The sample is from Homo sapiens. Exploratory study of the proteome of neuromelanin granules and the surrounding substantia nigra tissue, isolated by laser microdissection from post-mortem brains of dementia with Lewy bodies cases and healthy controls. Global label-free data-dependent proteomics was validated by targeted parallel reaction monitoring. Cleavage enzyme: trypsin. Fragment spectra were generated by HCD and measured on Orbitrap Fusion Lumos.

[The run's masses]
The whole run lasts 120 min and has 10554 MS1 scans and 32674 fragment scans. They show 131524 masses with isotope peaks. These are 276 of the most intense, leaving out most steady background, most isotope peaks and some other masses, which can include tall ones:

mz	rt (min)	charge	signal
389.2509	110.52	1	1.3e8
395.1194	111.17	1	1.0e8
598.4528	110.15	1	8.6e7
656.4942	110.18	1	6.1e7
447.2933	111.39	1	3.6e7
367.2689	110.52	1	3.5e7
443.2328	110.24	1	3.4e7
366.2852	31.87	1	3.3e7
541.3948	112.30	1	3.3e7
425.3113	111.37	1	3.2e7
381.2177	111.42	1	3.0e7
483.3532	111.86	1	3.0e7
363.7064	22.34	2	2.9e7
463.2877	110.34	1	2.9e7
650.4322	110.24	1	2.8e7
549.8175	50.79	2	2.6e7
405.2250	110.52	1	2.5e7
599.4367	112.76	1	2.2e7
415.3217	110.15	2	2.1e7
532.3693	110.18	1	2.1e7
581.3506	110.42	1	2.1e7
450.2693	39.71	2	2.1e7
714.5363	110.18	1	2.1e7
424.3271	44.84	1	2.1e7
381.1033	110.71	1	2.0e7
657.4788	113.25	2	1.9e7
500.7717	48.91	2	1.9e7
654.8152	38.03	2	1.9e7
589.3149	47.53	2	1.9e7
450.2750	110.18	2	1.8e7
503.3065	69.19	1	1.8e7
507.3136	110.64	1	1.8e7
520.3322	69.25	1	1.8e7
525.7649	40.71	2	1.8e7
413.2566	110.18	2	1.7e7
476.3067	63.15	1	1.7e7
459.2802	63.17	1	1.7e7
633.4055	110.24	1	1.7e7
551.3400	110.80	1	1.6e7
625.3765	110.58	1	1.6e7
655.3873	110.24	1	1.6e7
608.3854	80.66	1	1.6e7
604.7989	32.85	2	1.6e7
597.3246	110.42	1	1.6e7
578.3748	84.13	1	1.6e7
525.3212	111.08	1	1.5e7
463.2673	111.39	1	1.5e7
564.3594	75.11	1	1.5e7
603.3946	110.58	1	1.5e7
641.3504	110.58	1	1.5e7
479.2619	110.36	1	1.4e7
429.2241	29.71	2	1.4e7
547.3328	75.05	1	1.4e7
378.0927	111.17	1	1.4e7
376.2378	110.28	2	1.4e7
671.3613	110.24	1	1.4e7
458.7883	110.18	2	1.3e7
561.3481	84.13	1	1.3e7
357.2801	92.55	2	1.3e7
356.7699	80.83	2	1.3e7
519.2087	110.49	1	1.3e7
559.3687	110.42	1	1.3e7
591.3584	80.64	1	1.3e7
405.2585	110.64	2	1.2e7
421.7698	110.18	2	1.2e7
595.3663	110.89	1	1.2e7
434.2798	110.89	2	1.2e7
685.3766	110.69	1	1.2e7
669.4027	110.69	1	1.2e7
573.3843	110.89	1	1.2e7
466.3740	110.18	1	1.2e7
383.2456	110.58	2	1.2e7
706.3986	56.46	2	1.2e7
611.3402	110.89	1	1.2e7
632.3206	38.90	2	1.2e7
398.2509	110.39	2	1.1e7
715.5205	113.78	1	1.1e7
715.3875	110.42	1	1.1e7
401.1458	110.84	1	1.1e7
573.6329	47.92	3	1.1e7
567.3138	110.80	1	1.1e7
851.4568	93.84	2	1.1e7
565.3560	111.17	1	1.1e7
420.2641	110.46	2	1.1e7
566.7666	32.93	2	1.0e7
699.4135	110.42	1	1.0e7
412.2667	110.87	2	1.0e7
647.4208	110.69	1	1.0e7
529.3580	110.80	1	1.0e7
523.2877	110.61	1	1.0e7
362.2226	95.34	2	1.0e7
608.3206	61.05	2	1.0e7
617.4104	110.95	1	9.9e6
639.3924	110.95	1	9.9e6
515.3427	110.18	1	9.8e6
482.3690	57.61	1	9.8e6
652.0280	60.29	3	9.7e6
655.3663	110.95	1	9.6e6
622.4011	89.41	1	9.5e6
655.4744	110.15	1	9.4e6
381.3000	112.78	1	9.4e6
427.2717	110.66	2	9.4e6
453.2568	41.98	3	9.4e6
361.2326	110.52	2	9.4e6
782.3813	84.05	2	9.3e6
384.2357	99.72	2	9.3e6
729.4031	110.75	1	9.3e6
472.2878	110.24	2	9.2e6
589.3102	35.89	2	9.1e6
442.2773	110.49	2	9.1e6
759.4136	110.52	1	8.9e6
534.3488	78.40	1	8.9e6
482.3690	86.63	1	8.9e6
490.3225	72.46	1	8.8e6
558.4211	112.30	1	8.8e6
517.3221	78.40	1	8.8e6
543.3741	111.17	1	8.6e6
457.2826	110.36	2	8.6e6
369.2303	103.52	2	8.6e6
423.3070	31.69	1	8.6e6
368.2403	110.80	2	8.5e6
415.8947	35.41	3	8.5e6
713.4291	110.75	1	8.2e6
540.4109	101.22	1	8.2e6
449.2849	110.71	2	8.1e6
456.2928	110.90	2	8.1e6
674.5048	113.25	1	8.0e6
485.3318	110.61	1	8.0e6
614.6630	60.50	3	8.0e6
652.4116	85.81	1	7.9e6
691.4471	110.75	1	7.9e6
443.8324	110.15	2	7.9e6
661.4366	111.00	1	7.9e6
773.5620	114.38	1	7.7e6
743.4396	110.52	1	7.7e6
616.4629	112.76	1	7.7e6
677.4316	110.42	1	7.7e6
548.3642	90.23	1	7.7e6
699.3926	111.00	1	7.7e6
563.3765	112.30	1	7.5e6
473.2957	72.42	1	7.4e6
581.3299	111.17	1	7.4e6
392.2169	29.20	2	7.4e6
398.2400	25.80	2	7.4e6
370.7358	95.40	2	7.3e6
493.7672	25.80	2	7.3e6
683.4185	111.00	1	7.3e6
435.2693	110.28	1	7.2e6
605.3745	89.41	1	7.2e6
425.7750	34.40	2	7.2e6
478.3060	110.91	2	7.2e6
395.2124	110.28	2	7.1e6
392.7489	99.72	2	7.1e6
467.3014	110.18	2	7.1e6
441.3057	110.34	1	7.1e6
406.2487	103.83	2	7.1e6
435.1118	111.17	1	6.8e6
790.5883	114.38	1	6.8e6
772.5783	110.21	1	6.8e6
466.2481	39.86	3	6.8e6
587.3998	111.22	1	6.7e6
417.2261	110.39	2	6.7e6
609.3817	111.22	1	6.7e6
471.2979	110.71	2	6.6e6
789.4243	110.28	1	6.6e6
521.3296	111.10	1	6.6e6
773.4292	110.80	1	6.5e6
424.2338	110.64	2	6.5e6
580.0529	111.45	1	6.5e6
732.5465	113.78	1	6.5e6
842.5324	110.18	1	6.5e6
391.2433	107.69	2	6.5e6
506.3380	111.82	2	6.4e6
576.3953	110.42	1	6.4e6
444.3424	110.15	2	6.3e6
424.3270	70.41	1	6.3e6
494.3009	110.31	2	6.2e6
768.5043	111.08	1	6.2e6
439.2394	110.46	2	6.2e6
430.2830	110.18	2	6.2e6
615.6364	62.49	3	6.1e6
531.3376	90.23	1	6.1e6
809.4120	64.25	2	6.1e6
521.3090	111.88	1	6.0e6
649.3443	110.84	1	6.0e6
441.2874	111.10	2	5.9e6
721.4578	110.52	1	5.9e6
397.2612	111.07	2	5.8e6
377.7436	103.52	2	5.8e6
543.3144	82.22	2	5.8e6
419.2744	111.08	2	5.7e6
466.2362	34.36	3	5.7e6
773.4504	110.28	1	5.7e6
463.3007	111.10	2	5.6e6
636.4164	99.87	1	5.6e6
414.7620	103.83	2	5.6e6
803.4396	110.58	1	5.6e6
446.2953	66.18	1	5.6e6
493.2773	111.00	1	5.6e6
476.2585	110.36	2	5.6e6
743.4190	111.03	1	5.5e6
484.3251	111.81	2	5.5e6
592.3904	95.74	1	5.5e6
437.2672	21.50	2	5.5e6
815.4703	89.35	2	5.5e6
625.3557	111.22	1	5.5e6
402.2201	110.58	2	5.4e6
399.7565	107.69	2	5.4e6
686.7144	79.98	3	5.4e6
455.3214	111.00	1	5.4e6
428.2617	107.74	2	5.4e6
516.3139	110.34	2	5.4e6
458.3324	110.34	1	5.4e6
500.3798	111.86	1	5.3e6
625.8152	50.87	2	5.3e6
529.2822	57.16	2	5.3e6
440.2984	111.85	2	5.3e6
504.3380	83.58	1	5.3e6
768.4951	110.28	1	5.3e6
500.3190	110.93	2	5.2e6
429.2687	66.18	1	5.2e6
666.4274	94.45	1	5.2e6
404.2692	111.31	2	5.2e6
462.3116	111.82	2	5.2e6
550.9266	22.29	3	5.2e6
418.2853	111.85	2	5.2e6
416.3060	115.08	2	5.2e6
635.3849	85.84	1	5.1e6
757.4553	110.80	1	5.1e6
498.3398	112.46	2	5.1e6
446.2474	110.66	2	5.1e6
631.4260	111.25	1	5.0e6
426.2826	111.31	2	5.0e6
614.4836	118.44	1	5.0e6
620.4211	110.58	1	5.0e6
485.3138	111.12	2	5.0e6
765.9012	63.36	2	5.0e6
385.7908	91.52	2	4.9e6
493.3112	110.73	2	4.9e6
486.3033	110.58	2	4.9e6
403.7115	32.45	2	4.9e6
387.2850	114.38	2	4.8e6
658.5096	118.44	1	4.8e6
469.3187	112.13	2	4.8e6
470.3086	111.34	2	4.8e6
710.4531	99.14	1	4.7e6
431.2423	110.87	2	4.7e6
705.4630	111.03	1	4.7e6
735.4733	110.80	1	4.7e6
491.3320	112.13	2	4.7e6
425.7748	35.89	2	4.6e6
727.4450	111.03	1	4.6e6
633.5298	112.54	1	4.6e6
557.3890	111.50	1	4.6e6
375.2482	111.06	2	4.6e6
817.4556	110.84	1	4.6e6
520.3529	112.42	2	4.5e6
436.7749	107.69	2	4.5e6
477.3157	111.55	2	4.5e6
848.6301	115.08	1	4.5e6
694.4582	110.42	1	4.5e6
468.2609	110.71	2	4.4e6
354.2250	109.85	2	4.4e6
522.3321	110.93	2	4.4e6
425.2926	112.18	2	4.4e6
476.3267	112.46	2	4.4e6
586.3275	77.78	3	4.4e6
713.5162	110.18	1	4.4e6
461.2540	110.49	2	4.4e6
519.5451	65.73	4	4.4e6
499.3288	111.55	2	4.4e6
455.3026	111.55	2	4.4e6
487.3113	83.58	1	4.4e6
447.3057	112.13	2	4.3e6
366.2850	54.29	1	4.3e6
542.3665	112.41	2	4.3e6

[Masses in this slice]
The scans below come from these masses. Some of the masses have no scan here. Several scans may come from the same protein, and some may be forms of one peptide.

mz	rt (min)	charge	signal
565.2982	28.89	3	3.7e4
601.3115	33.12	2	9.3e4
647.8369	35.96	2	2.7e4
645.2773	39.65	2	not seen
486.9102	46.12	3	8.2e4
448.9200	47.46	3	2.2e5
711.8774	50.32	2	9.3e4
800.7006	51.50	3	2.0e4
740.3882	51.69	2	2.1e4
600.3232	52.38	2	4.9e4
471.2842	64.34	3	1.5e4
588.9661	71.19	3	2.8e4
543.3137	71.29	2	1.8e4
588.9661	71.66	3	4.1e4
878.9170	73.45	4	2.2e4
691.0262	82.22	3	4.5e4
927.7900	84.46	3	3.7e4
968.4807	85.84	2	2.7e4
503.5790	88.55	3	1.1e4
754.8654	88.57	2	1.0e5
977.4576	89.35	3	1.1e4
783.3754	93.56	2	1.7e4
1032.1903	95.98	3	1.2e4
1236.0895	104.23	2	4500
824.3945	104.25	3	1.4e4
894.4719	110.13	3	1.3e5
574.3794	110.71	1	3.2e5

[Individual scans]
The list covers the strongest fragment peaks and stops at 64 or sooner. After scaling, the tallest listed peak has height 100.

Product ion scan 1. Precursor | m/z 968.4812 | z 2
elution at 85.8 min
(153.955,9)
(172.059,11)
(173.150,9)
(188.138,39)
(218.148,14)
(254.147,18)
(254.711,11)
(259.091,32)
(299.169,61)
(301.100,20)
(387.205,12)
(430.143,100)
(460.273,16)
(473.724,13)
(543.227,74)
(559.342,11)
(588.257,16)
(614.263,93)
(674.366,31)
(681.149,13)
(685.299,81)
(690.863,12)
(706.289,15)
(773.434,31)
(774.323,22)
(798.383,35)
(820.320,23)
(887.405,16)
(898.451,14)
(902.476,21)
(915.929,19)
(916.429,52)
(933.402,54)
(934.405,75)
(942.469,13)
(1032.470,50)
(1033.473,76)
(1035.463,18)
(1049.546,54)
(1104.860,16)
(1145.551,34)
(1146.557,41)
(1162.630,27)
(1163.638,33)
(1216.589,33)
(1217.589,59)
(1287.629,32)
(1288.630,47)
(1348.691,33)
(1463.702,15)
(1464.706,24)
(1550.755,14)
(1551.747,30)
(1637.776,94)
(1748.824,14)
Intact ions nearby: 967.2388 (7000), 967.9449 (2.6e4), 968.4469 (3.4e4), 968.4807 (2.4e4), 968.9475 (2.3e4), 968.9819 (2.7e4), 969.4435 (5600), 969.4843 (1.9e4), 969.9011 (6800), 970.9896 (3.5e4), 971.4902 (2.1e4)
Ranked matches:
1. [Carbamidomethyl]-LQSSDGEIFEVDVEIAK, probability 0.65
2. other, probability 0.35
From: S-phase kinase-associated protein 1 (SKP1, P63208), if the peptide is right
Peaks accounted for: y2 (218.15) | b2 (299.17) | y4 (460.27) | y5 (559.34) | b5 (588.26) | y6 (674.37) | y7 (773.43) | b7 (774.32) | b8 (887.41) | y8 (902.48) | y9 (1049.55) | y10 (1162.63) | y10 iso1 (1163.64) | y12 (1348.69) | y13 (1463.70) | y13 iso1 (1464.71) | y14 (1550.76) | y15 (1637.78) | y16-NH3 (1748.82)

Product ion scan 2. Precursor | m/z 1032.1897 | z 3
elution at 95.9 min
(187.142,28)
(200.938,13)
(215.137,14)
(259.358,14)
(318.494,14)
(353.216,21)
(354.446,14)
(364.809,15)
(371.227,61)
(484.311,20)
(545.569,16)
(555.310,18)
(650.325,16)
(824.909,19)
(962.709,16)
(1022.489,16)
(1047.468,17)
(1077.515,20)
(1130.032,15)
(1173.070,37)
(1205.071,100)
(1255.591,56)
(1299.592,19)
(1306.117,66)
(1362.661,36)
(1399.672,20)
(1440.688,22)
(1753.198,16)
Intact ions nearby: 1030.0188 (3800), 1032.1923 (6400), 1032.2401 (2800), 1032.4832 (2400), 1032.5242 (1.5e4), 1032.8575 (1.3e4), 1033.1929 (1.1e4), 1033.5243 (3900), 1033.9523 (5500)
Ranked matches:
1. TLK[Formyl]LTTPTYGDLNHLVSATM[Oxidation]SGVTTC[Carbamidomethyl]LR, probability 0.40
2. other, probability 0.60
From: Tubulin beta-4A chain (TUBB4A, P04350) (or a close relative), if the peptide is right
Peaks accounted for: a2 (187.14) | b2 (215.14) | b3-H2O (353.22) | b3 (371.23) | b4 (484.31) | y5 (650.33) | y15²⁺ (824.91) | y22-CH4SO²⁺ (1173.07) | y22²⁺ (1205.07) | y23²⁺ (1255.59) | y12 (1299.59) | y24²⁺ (1306.12) | y25²⁺ (1362.66) | y26²⁺ (1440.69)

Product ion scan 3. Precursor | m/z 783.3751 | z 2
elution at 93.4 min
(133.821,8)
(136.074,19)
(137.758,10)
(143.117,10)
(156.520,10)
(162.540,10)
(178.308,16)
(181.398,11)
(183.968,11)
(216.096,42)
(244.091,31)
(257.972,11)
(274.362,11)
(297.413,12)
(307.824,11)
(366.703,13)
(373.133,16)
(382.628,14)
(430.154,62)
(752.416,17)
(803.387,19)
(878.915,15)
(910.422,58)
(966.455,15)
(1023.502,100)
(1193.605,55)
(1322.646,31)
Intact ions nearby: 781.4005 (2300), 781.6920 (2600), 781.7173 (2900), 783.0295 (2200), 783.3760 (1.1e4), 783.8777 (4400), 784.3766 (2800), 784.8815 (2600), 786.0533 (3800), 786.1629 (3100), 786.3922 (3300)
Ranked matches:
1. [Carbamidomethyl]-DAEGILEDLQSYR, probability 0.35
2. other, probability 0.65
From: CYFIP-related Rac1 interactor B (CYRIB, Q9NUQ9), if the peptide is right
Peaks accounted for: Y immonium (136.07) | a2 (216.10) | b2 (244.09) | b3 (373.13) | b4 (430.15) | y7 (910.42) | y8 (1023.50) | y10 (1193.61) | y11 (1322.65)

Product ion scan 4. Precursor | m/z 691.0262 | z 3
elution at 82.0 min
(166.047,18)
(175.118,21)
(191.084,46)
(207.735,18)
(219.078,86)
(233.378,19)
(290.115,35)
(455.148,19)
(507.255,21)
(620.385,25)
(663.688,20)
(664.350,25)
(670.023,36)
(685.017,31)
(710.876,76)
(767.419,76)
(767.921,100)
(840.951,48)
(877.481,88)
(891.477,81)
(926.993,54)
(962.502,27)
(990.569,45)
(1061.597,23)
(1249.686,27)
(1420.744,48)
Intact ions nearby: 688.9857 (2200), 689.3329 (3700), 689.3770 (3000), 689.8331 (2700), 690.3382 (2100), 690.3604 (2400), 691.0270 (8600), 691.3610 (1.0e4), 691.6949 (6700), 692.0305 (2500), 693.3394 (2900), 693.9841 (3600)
Ranked matches:
1. M[Oxidation]AATFIGNSTAIQELFK[Carbamidomethyl]R, probability 0.70
2. other, probability 0.30
From: Tubulin beta-4A chain (TUBB4A, P04350), if the peptide is right
Peaks accounted for: y1 (175.12) | a2 (191.08) | b2 (219.08) | b3 (290.12) | y4 (620.39) | parent-H2O³⁺ (685.02) | y12²⁺ (710.88) | y13²⁺ (767.42) | y13²⁺ iso1 (767.92) | y14²⁺ (840.95) | y6 (877.48) | y15²⁺ (891.48) | y16²⁺ (926.99) | y17²⁺ (962.50) | y7 (990.57) | y8 (1061.60) | y10 (1249.69) | y12 (1420.74)

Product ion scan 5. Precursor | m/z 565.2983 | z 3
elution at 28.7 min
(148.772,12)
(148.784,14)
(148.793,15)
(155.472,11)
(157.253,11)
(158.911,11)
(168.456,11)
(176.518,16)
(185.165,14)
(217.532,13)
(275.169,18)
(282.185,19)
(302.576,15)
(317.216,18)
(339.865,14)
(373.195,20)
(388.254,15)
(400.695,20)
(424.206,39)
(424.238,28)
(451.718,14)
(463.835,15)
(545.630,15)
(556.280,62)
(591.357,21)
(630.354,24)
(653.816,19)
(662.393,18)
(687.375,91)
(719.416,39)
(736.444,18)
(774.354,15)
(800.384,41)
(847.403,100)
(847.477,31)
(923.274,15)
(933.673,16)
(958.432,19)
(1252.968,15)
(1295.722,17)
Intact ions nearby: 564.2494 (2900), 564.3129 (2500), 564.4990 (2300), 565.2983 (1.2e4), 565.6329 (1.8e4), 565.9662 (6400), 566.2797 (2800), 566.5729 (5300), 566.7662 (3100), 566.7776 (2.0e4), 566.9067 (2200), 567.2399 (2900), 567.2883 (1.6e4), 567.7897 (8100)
Ranked matches:
1. IVHIQAGQC[Carbamidomethyl]GNQIGAK, probability 0.50
2. IVHLQAGQC[Carbamidomethyl]GNQIGAK, probability 0.50
These differ only by I and L, which have the same mass.
From: Tubulin beta-4A chain (TUBB4A, P04350) (or a close relative)
Peaks accounted for under the best match: a2 (185.17) | y3 (275.17) | y4 (388.25) | y8²⁺ (424.21) | b8²⁺ (424.24) | b5 (591.36) | y6 (630.35) | b12²⁺ (653.82) | b6 (662.39) | y7 (687.38) | b7 (719.42) | y8 (847.40) | b8 (847.48) | y9-NH3 (958.43)

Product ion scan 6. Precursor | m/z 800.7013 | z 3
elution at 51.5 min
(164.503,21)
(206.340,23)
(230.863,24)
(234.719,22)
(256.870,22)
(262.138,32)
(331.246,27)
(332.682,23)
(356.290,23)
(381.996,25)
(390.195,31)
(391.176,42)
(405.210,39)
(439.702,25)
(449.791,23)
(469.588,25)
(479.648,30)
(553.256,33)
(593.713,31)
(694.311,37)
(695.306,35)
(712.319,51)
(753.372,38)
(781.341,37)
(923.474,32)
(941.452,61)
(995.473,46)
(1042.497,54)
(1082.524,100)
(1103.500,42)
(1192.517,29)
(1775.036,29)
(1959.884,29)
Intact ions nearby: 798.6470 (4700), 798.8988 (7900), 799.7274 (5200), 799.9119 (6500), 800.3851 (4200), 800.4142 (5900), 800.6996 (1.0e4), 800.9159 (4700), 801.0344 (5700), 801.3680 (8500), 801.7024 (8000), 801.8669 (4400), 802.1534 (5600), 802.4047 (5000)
Ranked matches:
1. QGSPDQVSPVSEM[Oxidation]TSTSLYQDK, probability 0.90
From: Microtubule-associated protein 1B (MAP1B, P46821)
Peaks accounted for: y2 (262.14) | y3 (390.20) | int(LYQ) (405.21) | y4 (553.26) | b7-H2O (694.31) | b7 (712.32) | y6 (753.37) | b8-H2O (781.34) | y8 (941.45) | b10 (995.47) | y9 (1042.50)

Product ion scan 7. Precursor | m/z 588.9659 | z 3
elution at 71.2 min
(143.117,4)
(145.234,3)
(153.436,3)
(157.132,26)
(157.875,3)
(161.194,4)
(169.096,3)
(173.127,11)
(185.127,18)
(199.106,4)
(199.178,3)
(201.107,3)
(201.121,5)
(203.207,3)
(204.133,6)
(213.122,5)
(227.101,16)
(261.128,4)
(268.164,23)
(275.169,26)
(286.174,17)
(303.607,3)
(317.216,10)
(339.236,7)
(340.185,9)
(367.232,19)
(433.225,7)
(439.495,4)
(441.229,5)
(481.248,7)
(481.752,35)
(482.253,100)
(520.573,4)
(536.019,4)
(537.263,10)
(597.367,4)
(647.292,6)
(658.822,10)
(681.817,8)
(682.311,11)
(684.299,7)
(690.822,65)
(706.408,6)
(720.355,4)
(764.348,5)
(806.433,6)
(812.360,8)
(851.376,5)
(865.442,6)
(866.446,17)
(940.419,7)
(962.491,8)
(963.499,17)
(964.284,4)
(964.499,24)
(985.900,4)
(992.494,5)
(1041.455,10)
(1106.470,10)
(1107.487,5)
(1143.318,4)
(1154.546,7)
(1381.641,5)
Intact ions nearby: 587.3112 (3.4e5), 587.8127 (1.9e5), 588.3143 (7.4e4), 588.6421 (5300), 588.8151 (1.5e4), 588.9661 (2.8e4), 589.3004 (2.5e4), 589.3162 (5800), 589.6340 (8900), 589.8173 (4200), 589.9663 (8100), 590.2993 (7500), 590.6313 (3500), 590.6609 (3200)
Ranked matches: no confident match

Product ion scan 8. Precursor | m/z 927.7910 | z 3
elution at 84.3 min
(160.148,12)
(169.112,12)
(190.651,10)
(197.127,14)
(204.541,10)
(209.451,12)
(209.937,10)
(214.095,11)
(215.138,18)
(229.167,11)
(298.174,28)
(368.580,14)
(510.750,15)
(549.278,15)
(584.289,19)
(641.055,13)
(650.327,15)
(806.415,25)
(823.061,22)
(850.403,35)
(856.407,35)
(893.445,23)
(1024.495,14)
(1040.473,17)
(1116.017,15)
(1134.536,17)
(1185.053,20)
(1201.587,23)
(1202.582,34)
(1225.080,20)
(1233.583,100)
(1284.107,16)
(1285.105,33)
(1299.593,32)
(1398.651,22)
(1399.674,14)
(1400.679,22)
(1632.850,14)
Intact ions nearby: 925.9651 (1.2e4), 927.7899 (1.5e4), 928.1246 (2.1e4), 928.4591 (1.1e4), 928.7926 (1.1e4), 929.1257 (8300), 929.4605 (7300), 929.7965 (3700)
Ranked matches:
1. LTTPTYGDLNH[Carbamidomethyl]LVSATM[Oxidation]SGVTTC[Carbamidomethyl]LR, probability 0.55
2. LTTPTYGD[Carbamidomethyl]LNHLVSATM[Oxidation]SGVTTC[Carbamidomethyl]LR, probability 0.15
3. other, probability 0.30
Same sequence; the site is what is uncertain.
From: Tubulin beta-4A chain (TUBB4A, P04350) (or a close relative), if the peptide is right
Peaks accounted for under the best match: b2-H2O (197.13) | b2 (215.14) | b3-H2O (298.17) | y4 (549.28) | y5 (650.33) | y7 (806.42) | y23³⁺ (856.41) | y8 (893.45) | y18²⁺ (1024.50) | y9 (1040.47) | y20²⁺ (1134.54) | y21²⁺ (1185.05) | y22-CH4SO²⁺ (1201.59) | y22-NH3²⁺ (1225.08) | y22²⁺ (1233.58) | y23²⁺ (1284.11) | y12 (1299.59) | y13 (1398.65)

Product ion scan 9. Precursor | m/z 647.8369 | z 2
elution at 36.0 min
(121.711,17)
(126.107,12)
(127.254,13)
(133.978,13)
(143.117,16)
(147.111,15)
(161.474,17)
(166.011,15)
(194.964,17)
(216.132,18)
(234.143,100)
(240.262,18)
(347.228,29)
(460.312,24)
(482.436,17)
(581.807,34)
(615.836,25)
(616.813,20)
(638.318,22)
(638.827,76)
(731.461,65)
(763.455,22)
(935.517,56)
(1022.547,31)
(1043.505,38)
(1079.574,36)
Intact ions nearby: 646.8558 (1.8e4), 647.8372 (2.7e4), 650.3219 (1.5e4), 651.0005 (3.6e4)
Ranked matches:
1. GGTGSGM[Oxidation]GTLLISK, probability 0.50
2. GGTGSGM[Oxidation]GTLLLSK, probability 0.50
These differ only by I and L, which have the same mass.
From: Tubulin beta-4A chain (TUBB4A, P04350) (or a close relative)
Peaks accounted for under the best match: y1 (147.11) | y2-H2O (216.13) | y2 (234.14) | y3 (347.23) | y4 (460.31) | y12-H2O²⁺ (581.81) | parent-CH4SO²⁺ (615.84) | parent-H2O²⁺ (638.83) | y7 (731.46) | y9 (935.52) | y10 (1022.55) | b12-H2O (1043.51) | y11 (1079.57)

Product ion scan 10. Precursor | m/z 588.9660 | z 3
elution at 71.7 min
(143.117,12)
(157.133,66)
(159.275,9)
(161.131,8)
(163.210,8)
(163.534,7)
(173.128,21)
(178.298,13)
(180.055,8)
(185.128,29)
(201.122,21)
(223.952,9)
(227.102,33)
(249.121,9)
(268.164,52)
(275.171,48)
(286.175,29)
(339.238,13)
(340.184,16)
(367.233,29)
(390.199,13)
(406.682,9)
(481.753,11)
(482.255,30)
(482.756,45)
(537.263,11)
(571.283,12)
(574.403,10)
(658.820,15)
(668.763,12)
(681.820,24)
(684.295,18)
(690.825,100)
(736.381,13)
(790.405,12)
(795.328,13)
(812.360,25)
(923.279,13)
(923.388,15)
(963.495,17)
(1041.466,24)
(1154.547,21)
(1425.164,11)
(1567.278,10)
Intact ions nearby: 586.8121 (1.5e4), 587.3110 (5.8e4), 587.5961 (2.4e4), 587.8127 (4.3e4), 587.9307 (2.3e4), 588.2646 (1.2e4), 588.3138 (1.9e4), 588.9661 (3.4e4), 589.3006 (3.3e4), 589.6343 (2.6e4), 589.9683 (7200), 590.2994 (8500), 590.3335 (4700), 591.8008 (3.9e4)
Ranked matches:
1. ALTVPELTQQM[Oxidation]FDAK[Carbamidomethyl], probability 0.65
2. ALTVPELTQQM[Oxidation]FD[Carbamidomethyl]AK, probability 0.05
3. other, probability 0.30
Same sequence; the site is what is uncertain.
From: Tubulin beta-4A chain (TUBB4A, P04350) (or a close relative), if the peptide is right
Peaks accounted for under the best match: a2 (157.13) | int(TV-CO) (173.13) | b2 (185.13) | int(TV) (201.12) | int(PE) (227.10) | b3-H2O (268.16) | y2 (275.17) | b3 (286.18) | int(PEL) (340.18) | b4-H2O (367.23) | y3 (390.20) | y6²⁺ (406.68) | y4 (537.26) | y11-H2O²⁺ (681.82) | y5 (684.30) | y11²⁺ (690.83) | y6-NH3 (795.33) | y6 (812.36) | y7-NH3 (923.39) | y8 (1041.47) | y9 (1154.55)

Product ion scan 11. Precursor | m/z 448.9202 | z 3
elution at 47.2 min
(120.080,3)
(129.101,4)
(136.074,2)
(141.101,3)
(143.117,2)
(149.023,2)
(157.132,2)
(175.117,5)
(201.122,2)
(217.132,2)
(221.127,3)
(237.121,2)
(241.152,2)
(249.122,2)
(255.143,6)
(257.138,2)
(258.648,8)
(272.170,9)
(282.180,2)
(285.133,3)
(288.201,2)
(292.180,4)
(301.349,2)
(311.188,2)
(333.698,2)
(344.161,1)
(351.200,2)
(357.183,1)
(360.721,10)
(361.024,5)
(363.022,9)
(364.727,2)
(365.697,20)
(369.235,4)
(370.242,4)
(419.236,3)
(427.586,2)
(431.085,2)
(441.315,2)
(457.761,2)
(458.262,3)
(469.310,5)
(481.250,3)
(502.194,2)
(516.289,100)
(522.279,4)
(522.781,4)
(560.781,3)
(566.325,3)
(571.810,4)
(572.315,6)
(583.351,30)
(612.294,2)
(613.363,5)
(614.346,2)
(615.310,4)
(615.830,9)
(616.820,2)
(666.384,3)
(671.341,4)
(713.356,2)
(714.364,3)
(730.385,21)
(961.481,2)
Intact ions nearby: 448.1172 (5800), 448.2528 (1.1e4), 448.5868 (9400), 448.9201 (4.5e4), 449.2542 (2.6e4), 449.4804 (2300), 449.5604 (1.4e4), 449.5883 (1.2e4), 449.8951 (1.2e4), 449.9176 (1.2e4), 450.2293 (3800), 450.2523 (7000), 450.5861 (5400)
Ranked matches:
1. [Carbamidomethyl]-KLAVNM[Oxidation]VPFPR, probability 0.55
2. other, probability 0.45
From: Tubulin beta-4A chain (TUBB4A, P04350) (or a close relative), if the peptide is right
Peaks accounted for: F immonium (120.08) | b2-H2O²⁺ (141.10) | y1 (175.12) | y2-NH3 (255.14) | y4²⁺ (258.65) | y2 (272.17) | b2-NH3 (282.18) | b5²⁺ (292.18) | int(M[Oxidation]VP) (344.16) | b6-NH3²⁺ (357.18) | b6²⁺ (365.70) | b3 (370.24) | y3 (419.24) | parent-CH4SO³⁺ (427.59) | a4 (441.32) | b4 (469.31) | y4 (516.29) | b5-NH3 (566.33) | b5 (583.35) | b6-CH4SO (666.38) | b6-NH3 (713.36) | b6 (730.39)

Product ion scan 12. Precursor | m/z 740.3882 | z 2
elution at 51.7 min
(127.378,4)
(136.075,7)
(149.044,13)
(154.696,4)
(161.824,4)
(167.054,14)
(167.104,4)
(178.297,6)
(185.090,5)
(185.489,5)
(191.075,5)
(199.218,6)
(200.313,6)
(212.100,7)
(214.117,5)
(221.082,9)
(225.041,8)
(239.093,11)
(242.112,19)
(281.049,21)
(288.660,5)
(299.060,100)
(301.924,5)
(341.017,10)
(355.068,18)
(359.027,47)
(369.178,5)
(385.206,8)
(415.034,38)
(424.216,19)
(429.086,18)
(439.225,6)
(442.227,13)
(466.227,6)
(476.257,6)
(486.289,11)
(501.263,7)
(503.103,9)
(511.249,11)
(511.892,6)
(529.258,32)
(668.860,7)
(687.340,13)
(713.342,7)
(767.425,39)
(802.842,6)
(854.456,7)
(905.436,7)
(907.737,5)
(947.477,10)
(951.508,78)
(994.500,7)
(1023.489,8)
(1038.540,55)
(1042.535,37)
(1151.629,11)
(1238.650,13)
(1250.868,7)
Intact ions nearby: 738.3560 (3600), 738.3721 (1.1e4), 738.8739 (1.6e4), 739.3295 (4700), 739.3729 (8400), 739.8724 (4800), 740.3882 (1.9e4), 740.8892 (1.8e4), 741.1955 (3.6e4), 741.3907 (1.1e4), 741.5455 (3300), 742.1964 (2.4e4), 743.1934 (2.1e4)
Ranked matches:
1. [Carbamidomethyl]-SPSLSPSPPSPLEK, probability 0.50
2. other, probability 0.50
From: Microtubule-associated protein 1B (MAP1B, P46821), if the peptide is right
Peaks accounted for: a2 (214.12) | b2 (242.11) | int(PSLS) (385.21) | b4-H2O (424.22) | b4 (442.23) | int(PSPPS) (466.23) | y9²⁺ (476.26) | y4 (486.29) | a5 (501.26) | b5-H2O (511.25) | b5 (529.26) | b7 (713.34) | y7 (767.43) | y8 (854.46) | y9 (951.51) | y10 (1038.54) | y11 (1151.63) | y12 (1238.65)

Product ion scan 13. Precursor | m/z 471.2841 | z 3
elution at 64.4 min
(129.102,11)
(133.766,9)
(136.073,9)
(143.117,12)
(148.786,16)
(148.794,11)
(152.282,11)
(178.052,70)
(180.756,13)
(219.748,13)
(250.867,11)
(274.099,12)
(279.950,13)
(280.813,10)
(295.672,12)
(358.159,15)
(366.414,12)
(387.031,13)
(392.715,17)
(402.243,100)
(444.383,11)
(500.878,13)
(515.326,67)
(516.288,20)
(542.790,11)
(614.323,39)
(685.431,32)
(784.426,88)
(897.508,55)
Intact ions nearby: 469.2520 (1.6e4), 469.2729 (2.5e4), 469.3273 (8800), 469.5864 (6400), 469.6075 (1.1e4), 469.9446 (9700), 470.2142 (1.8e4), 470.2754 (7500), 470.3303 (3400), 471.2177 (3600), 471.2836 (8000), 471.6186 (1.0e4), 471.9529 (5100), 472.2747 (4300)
Ranked matches:
1. [Carbamidomethyl]-IRGETLGIIGLGR, probability 0.25
2. IRGE[Carbamidomethyl]TLGIIGLGR, probability 0.05
3. other, probability 0.70
Same sequence; the site is what is uncertain.
From: C-terminal-binding protein 1 (CTBP1, Q13363), if the peptide is right
Peaks accounted for under the best match: a1 (143.12) | b7²⁺ (392.72) | y4 (402.24) | y5 (515.33) | b5 (614.32) | y7 (685.43) | b7 (784.43) | b8 (897.51)

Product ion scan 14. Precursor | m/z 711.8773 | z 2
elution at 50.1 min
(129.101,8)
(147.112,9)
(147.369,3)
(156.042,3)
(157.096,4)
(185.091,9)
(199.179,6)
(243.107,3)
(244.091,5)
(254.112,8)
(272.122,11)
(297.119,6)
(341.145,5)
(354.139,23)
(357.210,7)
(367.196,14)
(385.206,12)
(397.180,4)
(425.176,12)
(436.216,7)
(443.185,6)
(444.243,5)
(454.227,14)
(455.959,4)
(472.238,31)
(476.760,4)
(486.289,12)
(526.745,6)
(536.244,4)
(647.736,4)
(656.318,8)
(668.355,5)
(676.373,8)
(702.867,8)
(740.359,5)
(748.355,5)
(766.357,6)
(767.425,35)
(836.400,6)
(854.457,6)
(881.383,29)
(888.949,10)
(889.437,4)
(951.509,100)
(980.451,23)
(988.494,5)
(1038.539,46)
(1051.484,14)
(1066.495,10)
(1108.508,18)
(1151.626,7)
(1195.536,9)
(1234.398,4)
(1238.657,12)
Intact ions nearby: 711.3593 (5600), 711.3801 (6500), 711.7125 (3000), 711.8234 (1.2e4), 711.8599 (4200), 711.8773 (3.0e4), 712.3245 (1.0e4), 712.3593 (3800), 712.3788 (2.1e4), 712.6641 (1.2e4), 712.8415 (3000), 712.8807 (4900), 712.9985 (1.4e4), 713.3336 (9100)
Ranked matches:
1. SPSLSPSPPSPLEK, probability 0.99
From: Microtubule-associated protein 1B (MAP1B, P46821)
Peaks accounted for: y1-H2O (129.10) | y1 (147.11) | a2 (157.10) | b2 (185.09) | b3-H2O (254.11) | b3 (272.12) | a4 (357.21) | b4-H2O (367.20) | b4 (385.21) | a5 (444.24) | b5-H2O (454.23) | b5 (472.24) | y4 (486.29) | b7 (656.32) | y13²⁺ (668.36) | parent-H2O²⁺ (702.87) | y7 (767.43) | y8 (854.46) | y9 (951.51) | y10 (1038.54) | y11 (1151.63) | y12 (1238.66)

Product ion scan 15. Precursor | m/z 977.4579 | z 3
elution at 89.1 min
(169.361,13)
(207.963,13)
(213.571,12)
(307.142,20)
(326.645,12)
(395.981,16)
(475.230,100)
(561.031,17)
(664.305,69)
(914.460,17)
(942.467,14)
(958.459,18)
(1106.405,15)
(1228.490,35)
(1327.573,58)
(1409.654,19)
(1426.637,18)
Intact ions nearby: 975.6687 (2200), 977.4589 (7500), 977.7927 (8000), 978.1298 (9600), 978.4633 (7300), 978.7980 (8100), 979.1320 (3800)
Ranked matches:
1. QQDLNIM[Oxidation]VLASSSTVVM[Oxidation]QDESFPAC[Carbamidomethyl]K, probability 0.60
2. other, probability 0.40
From: Microtubule-associated protein 1B (MAP1B, P46821), if the peptide is right
Peaks accounted for: y2 (307.14) | y4 (475.23) | b8 (958.46) | y10 (1228.49) | y11 (1327.57) | y12 (1426.64)

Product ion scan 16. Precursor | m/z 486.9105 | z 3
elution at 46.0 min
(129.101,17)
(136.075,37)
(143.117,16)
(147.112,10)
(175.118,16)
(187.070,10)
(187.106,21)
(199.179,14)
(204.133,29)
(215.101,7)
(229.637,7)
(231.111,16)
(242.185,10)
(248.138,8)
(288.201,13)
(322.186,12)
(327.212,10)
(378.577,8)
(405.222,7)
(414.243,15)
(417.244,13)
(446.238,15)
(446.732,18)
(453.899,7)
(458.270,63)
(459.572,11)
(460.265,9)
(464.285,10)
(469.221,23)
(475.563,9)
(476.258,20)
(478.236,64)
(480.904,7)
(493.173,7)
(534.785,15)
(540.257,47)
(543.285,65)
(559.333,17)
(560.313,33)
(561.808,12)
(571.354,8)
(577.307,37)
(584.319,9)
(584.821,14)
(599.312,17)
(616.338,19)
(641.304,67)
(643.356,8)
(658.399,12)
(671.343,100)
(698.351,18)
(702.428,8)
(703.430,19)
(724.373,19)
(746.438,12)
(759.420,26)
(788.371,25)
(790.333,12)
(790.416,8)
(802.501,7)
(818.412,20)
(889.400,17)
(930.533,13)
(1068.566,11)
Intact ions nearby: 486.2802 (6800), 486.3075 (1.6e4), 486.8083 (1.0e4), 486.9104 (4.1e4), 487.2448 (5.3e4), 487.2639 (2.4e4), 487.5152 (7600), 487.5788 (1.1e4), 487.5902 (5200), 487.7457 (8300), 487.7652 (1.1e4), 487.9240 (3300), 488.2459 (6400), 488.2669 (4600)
Ranked matches:
1. [Carbamidomethyl]-RISEQFTAM[Oxidation]FR, probability 0.70
2. other, probability 0.30
From: Tubulin beta-4A chain (TUBB4A, P04350) (or a close relative), if the peptide is right
Peaks accounted for: y1 (175.12) | y2 (322.19) | b2 (327.21) | y3-CH4SO (405.22) | b3 (414.24) | y3 (469.22) | y4-CH4SO (476.26) | parent-H2O³⁺ (480.90) | y4 (540.26) | b4 (543.29) | y5-CH4SO (577.31) | y5 (641.30) | b5 (671.34) | y6-CH4SO (724.37) | y6 (788.37) | a6 (790.42) | b6 (818.41)

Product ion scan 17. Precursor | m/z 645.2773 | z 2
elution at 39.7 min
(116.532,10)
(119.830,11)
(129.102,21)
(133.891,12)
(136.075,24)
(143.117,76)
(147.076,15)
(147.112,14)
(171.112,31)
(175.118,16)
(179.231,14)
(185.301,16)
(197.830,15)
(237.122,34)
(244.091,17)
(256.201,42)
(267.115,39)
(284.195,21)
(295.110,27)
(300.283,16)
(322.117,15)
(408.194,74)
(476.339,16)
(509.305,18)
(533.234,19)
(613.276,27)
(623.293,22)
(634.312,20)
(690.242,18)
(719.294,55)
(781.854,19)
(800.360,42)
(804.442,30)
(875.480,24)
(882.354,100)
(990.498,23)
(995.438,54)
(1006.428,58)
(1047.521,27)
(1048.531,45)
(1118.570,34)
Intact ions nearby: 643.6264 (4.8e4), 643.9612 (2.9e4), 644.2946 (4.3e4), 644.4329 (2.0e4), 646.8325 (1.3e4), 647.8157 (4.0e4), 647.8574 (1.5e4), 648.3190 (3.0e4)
Ranked matches:
1. M[Oxidation]FLYADNEDR, probability 0.99
From: Vacuolar protein sorting-associated protein VTA1 homolog (VTA1, Q9NP79)
Peaks accounted for: Y immonium (136.08) | y1 (175.12) | a2 (267.12) | b2 (295.11) | b3 (408.19) | y4 (533.23) | parent-CH4SO²⁺ (613.28) | y6 (719.29) | y7 (882.35) | y8 (995.44)

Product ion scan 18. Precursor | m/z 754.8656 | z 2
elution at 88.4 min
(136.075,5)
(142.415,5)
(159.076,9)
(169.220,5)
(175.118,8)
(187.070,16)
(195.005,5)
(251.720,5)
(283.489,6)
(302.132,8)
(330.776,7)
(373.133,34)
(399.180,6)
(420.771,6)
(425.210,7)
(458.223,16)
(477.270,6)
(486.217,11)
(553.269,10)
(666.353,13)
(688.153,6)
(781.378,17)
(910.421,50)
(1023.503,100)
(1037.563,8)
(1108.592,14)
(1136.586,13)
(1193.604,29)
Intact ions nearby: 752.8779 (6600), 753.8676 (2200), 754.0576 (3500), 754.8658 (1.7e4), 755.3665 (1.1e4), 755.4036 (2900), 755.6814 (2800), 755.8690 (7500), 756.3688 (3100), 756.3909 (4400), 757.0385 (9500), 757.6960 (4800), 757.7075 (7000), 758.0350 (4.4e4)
Ranked matches:
1. DAEGILEDLQSYR, probability 0.99
From: CYFIP-related Rac1 interactor B (CYRIB, Q9NUQ9)
Peaks accounted for: Y immonium (136.08) | a2 (159.08) | y1 (175.12) | b2 (187.07) | b4 (373.13) | y3 (425.21) | a5 (458.22) | b5 (486.22) | y4 (553.27) | y5 (666.35) | y6 (781.38) | y7 (910.42) | y8 (1023.50) | y9 (1136.59) | y10 (1193.60)

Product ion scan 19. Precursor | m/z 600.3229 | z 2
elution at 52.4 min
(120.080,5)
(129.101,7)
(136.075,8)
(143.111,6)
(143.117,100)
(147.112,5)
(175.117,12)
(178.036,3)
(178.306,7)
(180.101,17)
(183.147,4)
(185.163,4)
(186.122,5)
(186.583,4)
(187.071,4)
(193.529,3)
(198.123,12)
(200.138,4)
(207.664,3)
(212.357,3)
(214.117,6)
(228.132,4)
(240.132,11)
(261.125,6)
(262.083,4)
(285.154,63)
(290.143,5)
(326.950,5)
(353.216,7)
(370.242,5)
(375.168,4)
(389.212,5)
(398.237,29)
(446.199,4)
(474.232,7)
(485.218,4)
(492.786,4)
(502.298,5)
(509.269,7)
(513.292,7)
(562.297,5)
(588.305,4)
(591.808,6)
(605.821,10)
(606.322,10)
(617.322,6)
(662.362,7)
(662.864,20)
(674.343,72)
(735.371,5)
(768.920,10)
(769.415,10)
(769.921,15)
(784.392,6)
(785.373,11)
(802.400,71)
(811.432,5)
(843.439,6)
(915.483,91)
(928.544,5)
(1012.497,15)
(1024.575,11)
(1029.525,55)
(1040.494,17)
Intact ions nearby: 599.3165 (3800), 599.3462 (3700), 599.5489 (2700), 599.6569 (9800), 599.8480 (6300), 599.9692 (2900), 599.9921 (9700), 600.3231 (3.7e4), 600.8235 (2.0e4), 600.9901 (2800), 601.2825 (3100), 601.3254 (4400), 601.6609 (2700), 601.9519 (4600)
Ranked matches:
1. [Carbamidomethyl]-INLQGDIVDR, probability 0.85
2. other, probability 0.15
From: Alpha-adducin (ADD1, P35611)
Peaks accounted for: a1 (143.12) | y1 (175.12) | int(NL-CO) (200.14) | int(NL) (228.13) | b2 (285.15) | y2 (290.14) | a3 (370.24) | y3 (389.21) | b3 (398.24) | y4 (502.30) | b4-NH3 (509.27) | parent-NH3²⁺ (591.81) | y5 (617.32) | y6 (674.34) | y7-H2O (784.39) | y7-NH3 (785.37) | y7 (802.40) | b7 (811.43) | y8 (915.48) | y9-NH3 (1012.50) | y9 (1029.53)

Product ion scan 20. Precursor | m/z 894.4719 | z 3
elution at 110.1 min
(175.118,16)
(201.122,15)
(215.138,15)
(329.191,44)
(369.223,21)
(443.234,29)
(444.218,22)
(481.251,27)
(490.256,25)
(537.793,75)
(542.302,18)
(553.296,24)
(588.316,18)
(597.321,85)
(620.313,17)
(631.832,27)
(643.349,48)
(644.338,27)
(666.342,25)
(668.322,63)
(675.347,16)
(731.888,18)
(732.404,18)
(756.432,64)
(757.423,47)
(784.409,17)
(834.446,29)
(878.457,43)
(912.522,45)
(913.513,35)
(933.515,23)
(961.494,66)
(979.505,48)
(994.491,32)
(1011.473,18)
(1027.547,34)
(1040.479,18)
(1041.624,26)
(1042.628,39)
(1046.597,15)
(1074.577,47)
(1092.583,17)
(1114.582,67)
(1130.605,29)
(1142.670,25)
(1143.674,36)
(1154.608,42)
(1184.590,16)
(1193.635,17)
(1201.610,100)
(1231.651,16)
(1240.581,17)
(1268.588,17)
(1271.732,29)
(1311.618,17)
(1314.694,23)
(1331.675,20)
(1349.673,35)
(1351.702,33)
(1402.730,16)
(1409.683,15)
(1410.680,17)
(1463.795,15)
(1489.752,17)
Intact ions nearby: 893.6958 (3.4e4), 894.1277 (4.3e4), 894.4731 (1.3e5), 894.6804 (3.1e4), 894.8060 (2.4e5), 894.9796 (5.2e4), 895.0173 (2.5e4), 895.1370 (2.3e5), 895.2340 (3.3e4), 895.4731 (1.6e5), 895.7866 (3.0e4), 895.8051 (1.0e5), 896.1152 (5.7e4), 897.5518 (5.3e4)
Ranked matches:
1. [Carbamidomethyl]-IPADVDPLTITSSLSSDGVLTVNGPR, probability 0.25
2. IPAD[Carbamidomethyl]VDPLTITSSLSSDGVLTVNGPR, probability 0.20
3. other, probability 0.55
Same sequence; the site is what is uncertain.
From: Alpha-crystallin B chain (CRYAB, P02511), if the peptide is right
Peaks accounted for under the best match: y1 (175.12) | int(SL) (201.12) | int(LT) (215.14) | y3 (329.19) | y4 (443.23) | y5 (542.30) | b5 (553.30) | y6 (643.35) | b6 (668.32) | y7 (756.43) | b8 (878.46) | y9 (912.52) | b9-H2O (961.49) | b9 (979.51) | y10 (1027.55) | b10-H2O (1074.58) | b10 (1092.58) | y11 (1114.58) | y12-NH3 (1184.59) | b11 (1193.64) | y12 (1201.61) | y13 (1314.69)

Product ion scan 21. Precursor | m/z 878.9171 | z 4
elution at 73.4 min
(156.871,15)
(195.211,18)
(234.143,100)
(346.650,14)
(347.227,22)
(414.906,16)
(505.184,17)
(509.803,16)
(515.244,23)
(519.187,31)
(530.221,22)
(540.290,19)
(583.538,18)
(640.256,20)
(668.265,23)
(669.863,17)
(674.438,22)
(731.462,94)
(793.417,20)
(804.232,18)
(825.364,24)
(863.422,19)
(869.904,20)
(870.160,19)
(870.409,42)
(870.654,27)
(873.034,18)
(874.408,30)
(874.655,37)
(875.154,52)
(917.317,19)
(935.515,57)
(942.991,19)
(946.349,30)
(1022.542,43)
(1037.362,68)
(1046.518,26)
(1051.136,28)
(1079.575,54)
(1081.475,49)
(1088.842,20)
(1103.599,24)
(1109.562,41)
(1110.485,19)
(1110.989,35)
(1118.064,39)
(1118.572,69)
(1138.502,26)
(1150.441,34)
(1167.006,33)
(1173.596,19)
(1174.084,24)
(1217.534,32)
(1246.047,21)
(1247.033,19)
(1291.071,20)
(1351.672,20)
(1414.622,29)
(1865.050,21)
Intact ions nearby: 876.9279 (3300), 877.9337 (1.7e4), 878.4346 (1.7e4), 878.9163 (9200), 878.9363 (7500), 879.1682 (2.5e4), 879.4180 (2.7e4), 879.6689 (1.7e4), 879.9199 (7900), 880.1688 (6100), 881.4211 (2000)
Ranked matches:
1. K[Carbamidomethyl]EAESC[Carbamidomethyl]DC[Carbamidomethyl]LQGFQLTHSLGGGTGSGM[Oxidation]GTLLISK, probability 0.10
2. KE[Carbamidomethyl]AESC[Carbamidomethyl]DC[Carbamidomethyl]LQGFQLTHSLGGGTGSGM[Oxidation]GTLLISK, probability 0.05
3. KEAE[Carbamidomethyl]SC[Carbamidomethyl]DC[Carbamidomethyl]LQGFQLTHSLGGGTGSGM[Oxidation]GTLLISK, probability 0.05
4. [Carbamidomethyl]-KEAESC[Carbamidomethyl]DC[Carbamidomethyl]LQGFQLTHSLGGGTGSGM[Oxidation]GTLLISK, probability 0.05
5. other, probability 0.75
Same sequence; the site is what is uncertain.
From: Tubulin beta-4A chain (TUBB4A, P04350) (or a close relative), if the peptide is right
Peaks accounted for under the best match: y2 (234.14) | y3 (347.23) | b4 (515.24) | b8²⁺ (519.19) | y11²⁺ (540.29) | b11²⁺ (668.27) | y6 (674.44) | y7 (731.46) | parent-H2O⁴⁺ (874.41) | parent-NH3⁴⁺ (874.66) | y9 (935.52) | y20-H2O²⁺ (942.99) | y10 (1022.54) | b8 (1037.36) | y11 (1079.58) | b18²⁺ (1081.48) | y23-NH3²⁺ (1109.56) | y23²⁺ (1118.06) | y23²⁺ iso1 (1118.57) | b20²⁺ (1138.50) | b9 (1150.44) | b21²⁺ (1167.01) | y24-NH3²⁺ (1173.60) | b22²⁺ (1217.53) | b23²⁺ (1246.05) | y15 (1351.67)

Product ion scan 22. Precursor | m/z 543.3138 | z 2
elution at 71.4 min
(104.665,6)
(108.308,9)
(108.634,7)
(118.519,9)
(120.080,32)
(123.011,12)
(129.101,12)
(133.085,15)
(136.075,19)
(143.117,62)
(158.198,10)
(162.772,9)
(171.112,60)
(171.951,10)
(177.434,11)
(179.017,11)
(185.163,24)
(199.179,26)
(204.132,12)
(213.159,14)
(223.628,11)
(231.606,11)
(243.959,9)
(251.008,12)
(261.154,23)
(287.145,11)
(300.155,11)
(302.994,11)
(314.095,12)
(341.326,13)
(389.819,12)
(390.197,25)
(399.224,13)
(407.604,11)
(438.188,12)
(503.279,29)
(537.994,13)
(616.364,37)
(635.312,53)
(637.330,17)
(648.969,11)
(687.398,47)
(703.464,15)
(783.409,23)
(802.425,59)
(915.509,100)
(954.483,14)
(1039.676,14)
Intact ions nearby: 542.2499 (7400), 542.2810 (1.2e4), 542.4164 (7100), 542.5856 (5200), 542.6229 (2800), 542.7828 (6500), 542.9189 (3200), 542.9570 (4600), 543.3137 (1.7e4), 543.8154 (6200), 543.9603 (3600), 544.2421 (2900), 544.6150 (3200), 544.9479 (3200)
Ranked matches:
1. AVLDALLE[Carbamidomethyl]GK, probability 0.40
2. AVLDALLEGK[Carbamidomethyl], probability 0.30
3. other, probability 0.30
Same sequence; the site is what is uncertain.
From: Microtubule-associated protein 1B (MAP1B, P46821) (or a close relative), if the peptide is right
Peaks accounted for under the best match: y1-H2O (129.10) | a2 (143.12) | b2 (171.11) | int(VL-CO) (185.16) | y2 (204.13) | int(VL) (213.16) | int(LE[Carbamidomethyl]) (300.16) | y3 (390.20) | b4 (399.22) | y4 (503.28) | y5 (616.36) | y6 (687.40) | y7 (802.43) | y8 (915.51)

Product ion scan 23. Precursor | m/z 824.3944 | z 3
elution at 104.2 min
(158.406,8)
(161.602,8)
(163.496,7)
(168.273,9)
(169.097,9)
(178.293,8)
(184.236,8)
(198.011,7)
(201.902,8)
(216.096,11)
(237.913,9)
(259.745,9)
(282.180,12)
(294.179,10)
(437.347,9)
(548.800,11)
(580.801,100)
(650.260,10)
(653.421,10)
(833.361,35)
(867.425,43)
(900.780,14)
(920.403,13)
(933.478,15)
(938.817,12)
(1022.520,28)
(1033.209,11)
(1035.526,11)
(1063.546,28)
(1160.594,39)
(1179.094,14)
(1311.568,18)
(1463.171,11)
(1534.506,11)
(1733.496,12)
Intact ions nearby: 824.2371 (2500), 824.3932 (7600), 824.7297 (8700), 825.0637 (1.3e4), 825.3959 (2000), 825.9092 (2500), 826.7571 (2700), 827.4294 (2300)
Ranked matches:
1. SQEDPYLSIYDPPVPDFTIM[Oxidation]K, probability 0.90
From: Mannose-6-phosphate isomerase (MPI, P34949)
Peaks accounted for: b2 (216.10) | int(PPV) (294.18) | y10-CH4SO²⁺ (548.80) | y10²⁺ (580.80) | b7 (833.36) | y7 (867.43) | b8 (920.40) | y9 (1063.55) | y10 (1160.59) | b11 (1311.57)

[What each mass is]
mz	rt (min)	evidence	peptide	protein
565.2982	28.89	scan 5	IVHIQAGQC[Carbamidomethyl]GNQIGAK (I or L uncertain)	TUBB4A (or a close relative)
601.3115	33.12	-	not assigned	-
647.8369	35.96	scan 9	GGTGSGM[Oxidation]GTLLISK (I or L uncertain)	TUBB4A (or a close relative)
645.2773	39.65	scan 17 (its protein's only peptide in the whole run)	M[Oxidation]FLYADNEDR	VTA1 (rests on one peptide)
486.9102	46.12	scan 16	[Carbamidomethyl]-RISEQFTAM[Oxidation]FR (uncertain)	TUBB4A (or a close relative), if the peptide is right
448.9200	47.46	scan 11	[Carbamidomethyl]-KLAVNM[Oxidation]VPFPR (uncertain)	TUBB4A (or a close relative), if the peptide is right
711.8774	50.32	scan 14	SPSLSPSPPSPLEK	MAP1B
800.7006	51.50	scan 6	QGSPDQVSPVSEM[Oxidation]TSTSLYQDK	MAP1B
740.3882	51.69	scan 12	[Carbamidomethyl]-SPSLSPSPPSPLEK (only a guess)	MAP1B, if the peptide is right
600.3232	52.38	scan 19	[Carbamidomethyl]-INLQGDIVDR	ADD1
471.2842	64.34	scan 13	[Carbamidomethyl]-IRGETLGIIGLGR (only a guess)	CTBP1, if the peptide is right
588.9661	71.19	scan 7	not assigned	-
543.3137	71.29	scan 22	AVLDALLE[Carbamidomethyl]GK (only a guess)	MAP1B (or a close relative), if the peptide is right
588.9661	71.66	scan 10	ALTVPELTQQM[Oxidation]FDAK[Carbamidomethyl] (uncertain)	TUBB4A (or a close relative), if the peptide is right
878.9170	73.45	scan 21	K[Carbamidomethyl]EAESC[Carbamidomethyl]DC[Carbamidomethyl]LQGFQLTHSLGGGTGSGM[Oxidation]GTLLISK (only a guess)	TUBB4A (or a close relative), if the peptide is right
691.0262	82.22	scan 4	M[Oxidation]AATFIGNSTAIQELFK[Carbamidomethyl]R (uncertain)	TUBB4A, if the peptide is right
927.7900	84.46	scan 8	LTTPTYGDLNH[Carbamidomethyl]LVSATM[Oxidation]SGVTTC[Carbamidomethyl]LR (uncertain)	TUBB4A (or a close relative), if the peptide is right
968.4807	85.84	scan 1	[Carbamidomethyl]-LQSSDGEIFEVDVEIAK (uncertain)	SKP1, if the peptide is right
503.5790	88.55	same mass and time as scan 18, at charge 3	DAEGILEDLQSYR	CYRIB
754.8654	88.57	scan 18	DAEGILEDLQSYR	CYRIB
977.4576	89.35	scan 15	QQDLNIM[Oxidation]VLASSSTVVM[Oxidation]QDESFPAC[Carbamidomethyl]K (uncertain)	MAP1B, if the peptide is right
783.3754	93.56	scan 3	[Carbamidomethyl]-DAEGILEDLQSYR (only a guess)	CYRIB, if the peptide is right
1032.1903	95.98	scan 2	TLK[Formyl]LTTPTYGDLNHLVSATM[Oxidation]SGVTTC[Carbamidomethyl]LR (only a guess)	TUBB4A (or a close relative), if the peptide is right
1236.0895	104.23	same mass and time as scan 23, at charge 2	SQEDPYLSIYDPPVPDFTIM[Oxidation]K	MPI
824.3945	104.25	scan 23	SQEDPYLSIYDPPVPDFTIM[Oxidation]K	MPI
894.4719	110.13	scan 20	[Carbamidomethyl]-IPADVDPLTITSSLSSDGVLTVNGPR (only a guess)	CRYAB, if the peptide is right
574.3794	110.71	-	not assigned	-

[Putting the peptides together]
- Scans 5 and 9: 2 peptides of Tubulin beta-4A chain (TUBB4A, P04350). These scans cover residues 4-19 and 141-154 of its 444 residues. Each could also come from a close relative. Scans 2, 4, 8, 10, 11, 16 and 21 may belong here too.
- Scans 6 and 14: 2 peptides of Microtubule-associated protein 1B (MAP1B, P46821). These scans cover residues 1256-1269 and 1436-1457 of its 2468 residues. Scans 12, 15 and 22 may belong here too.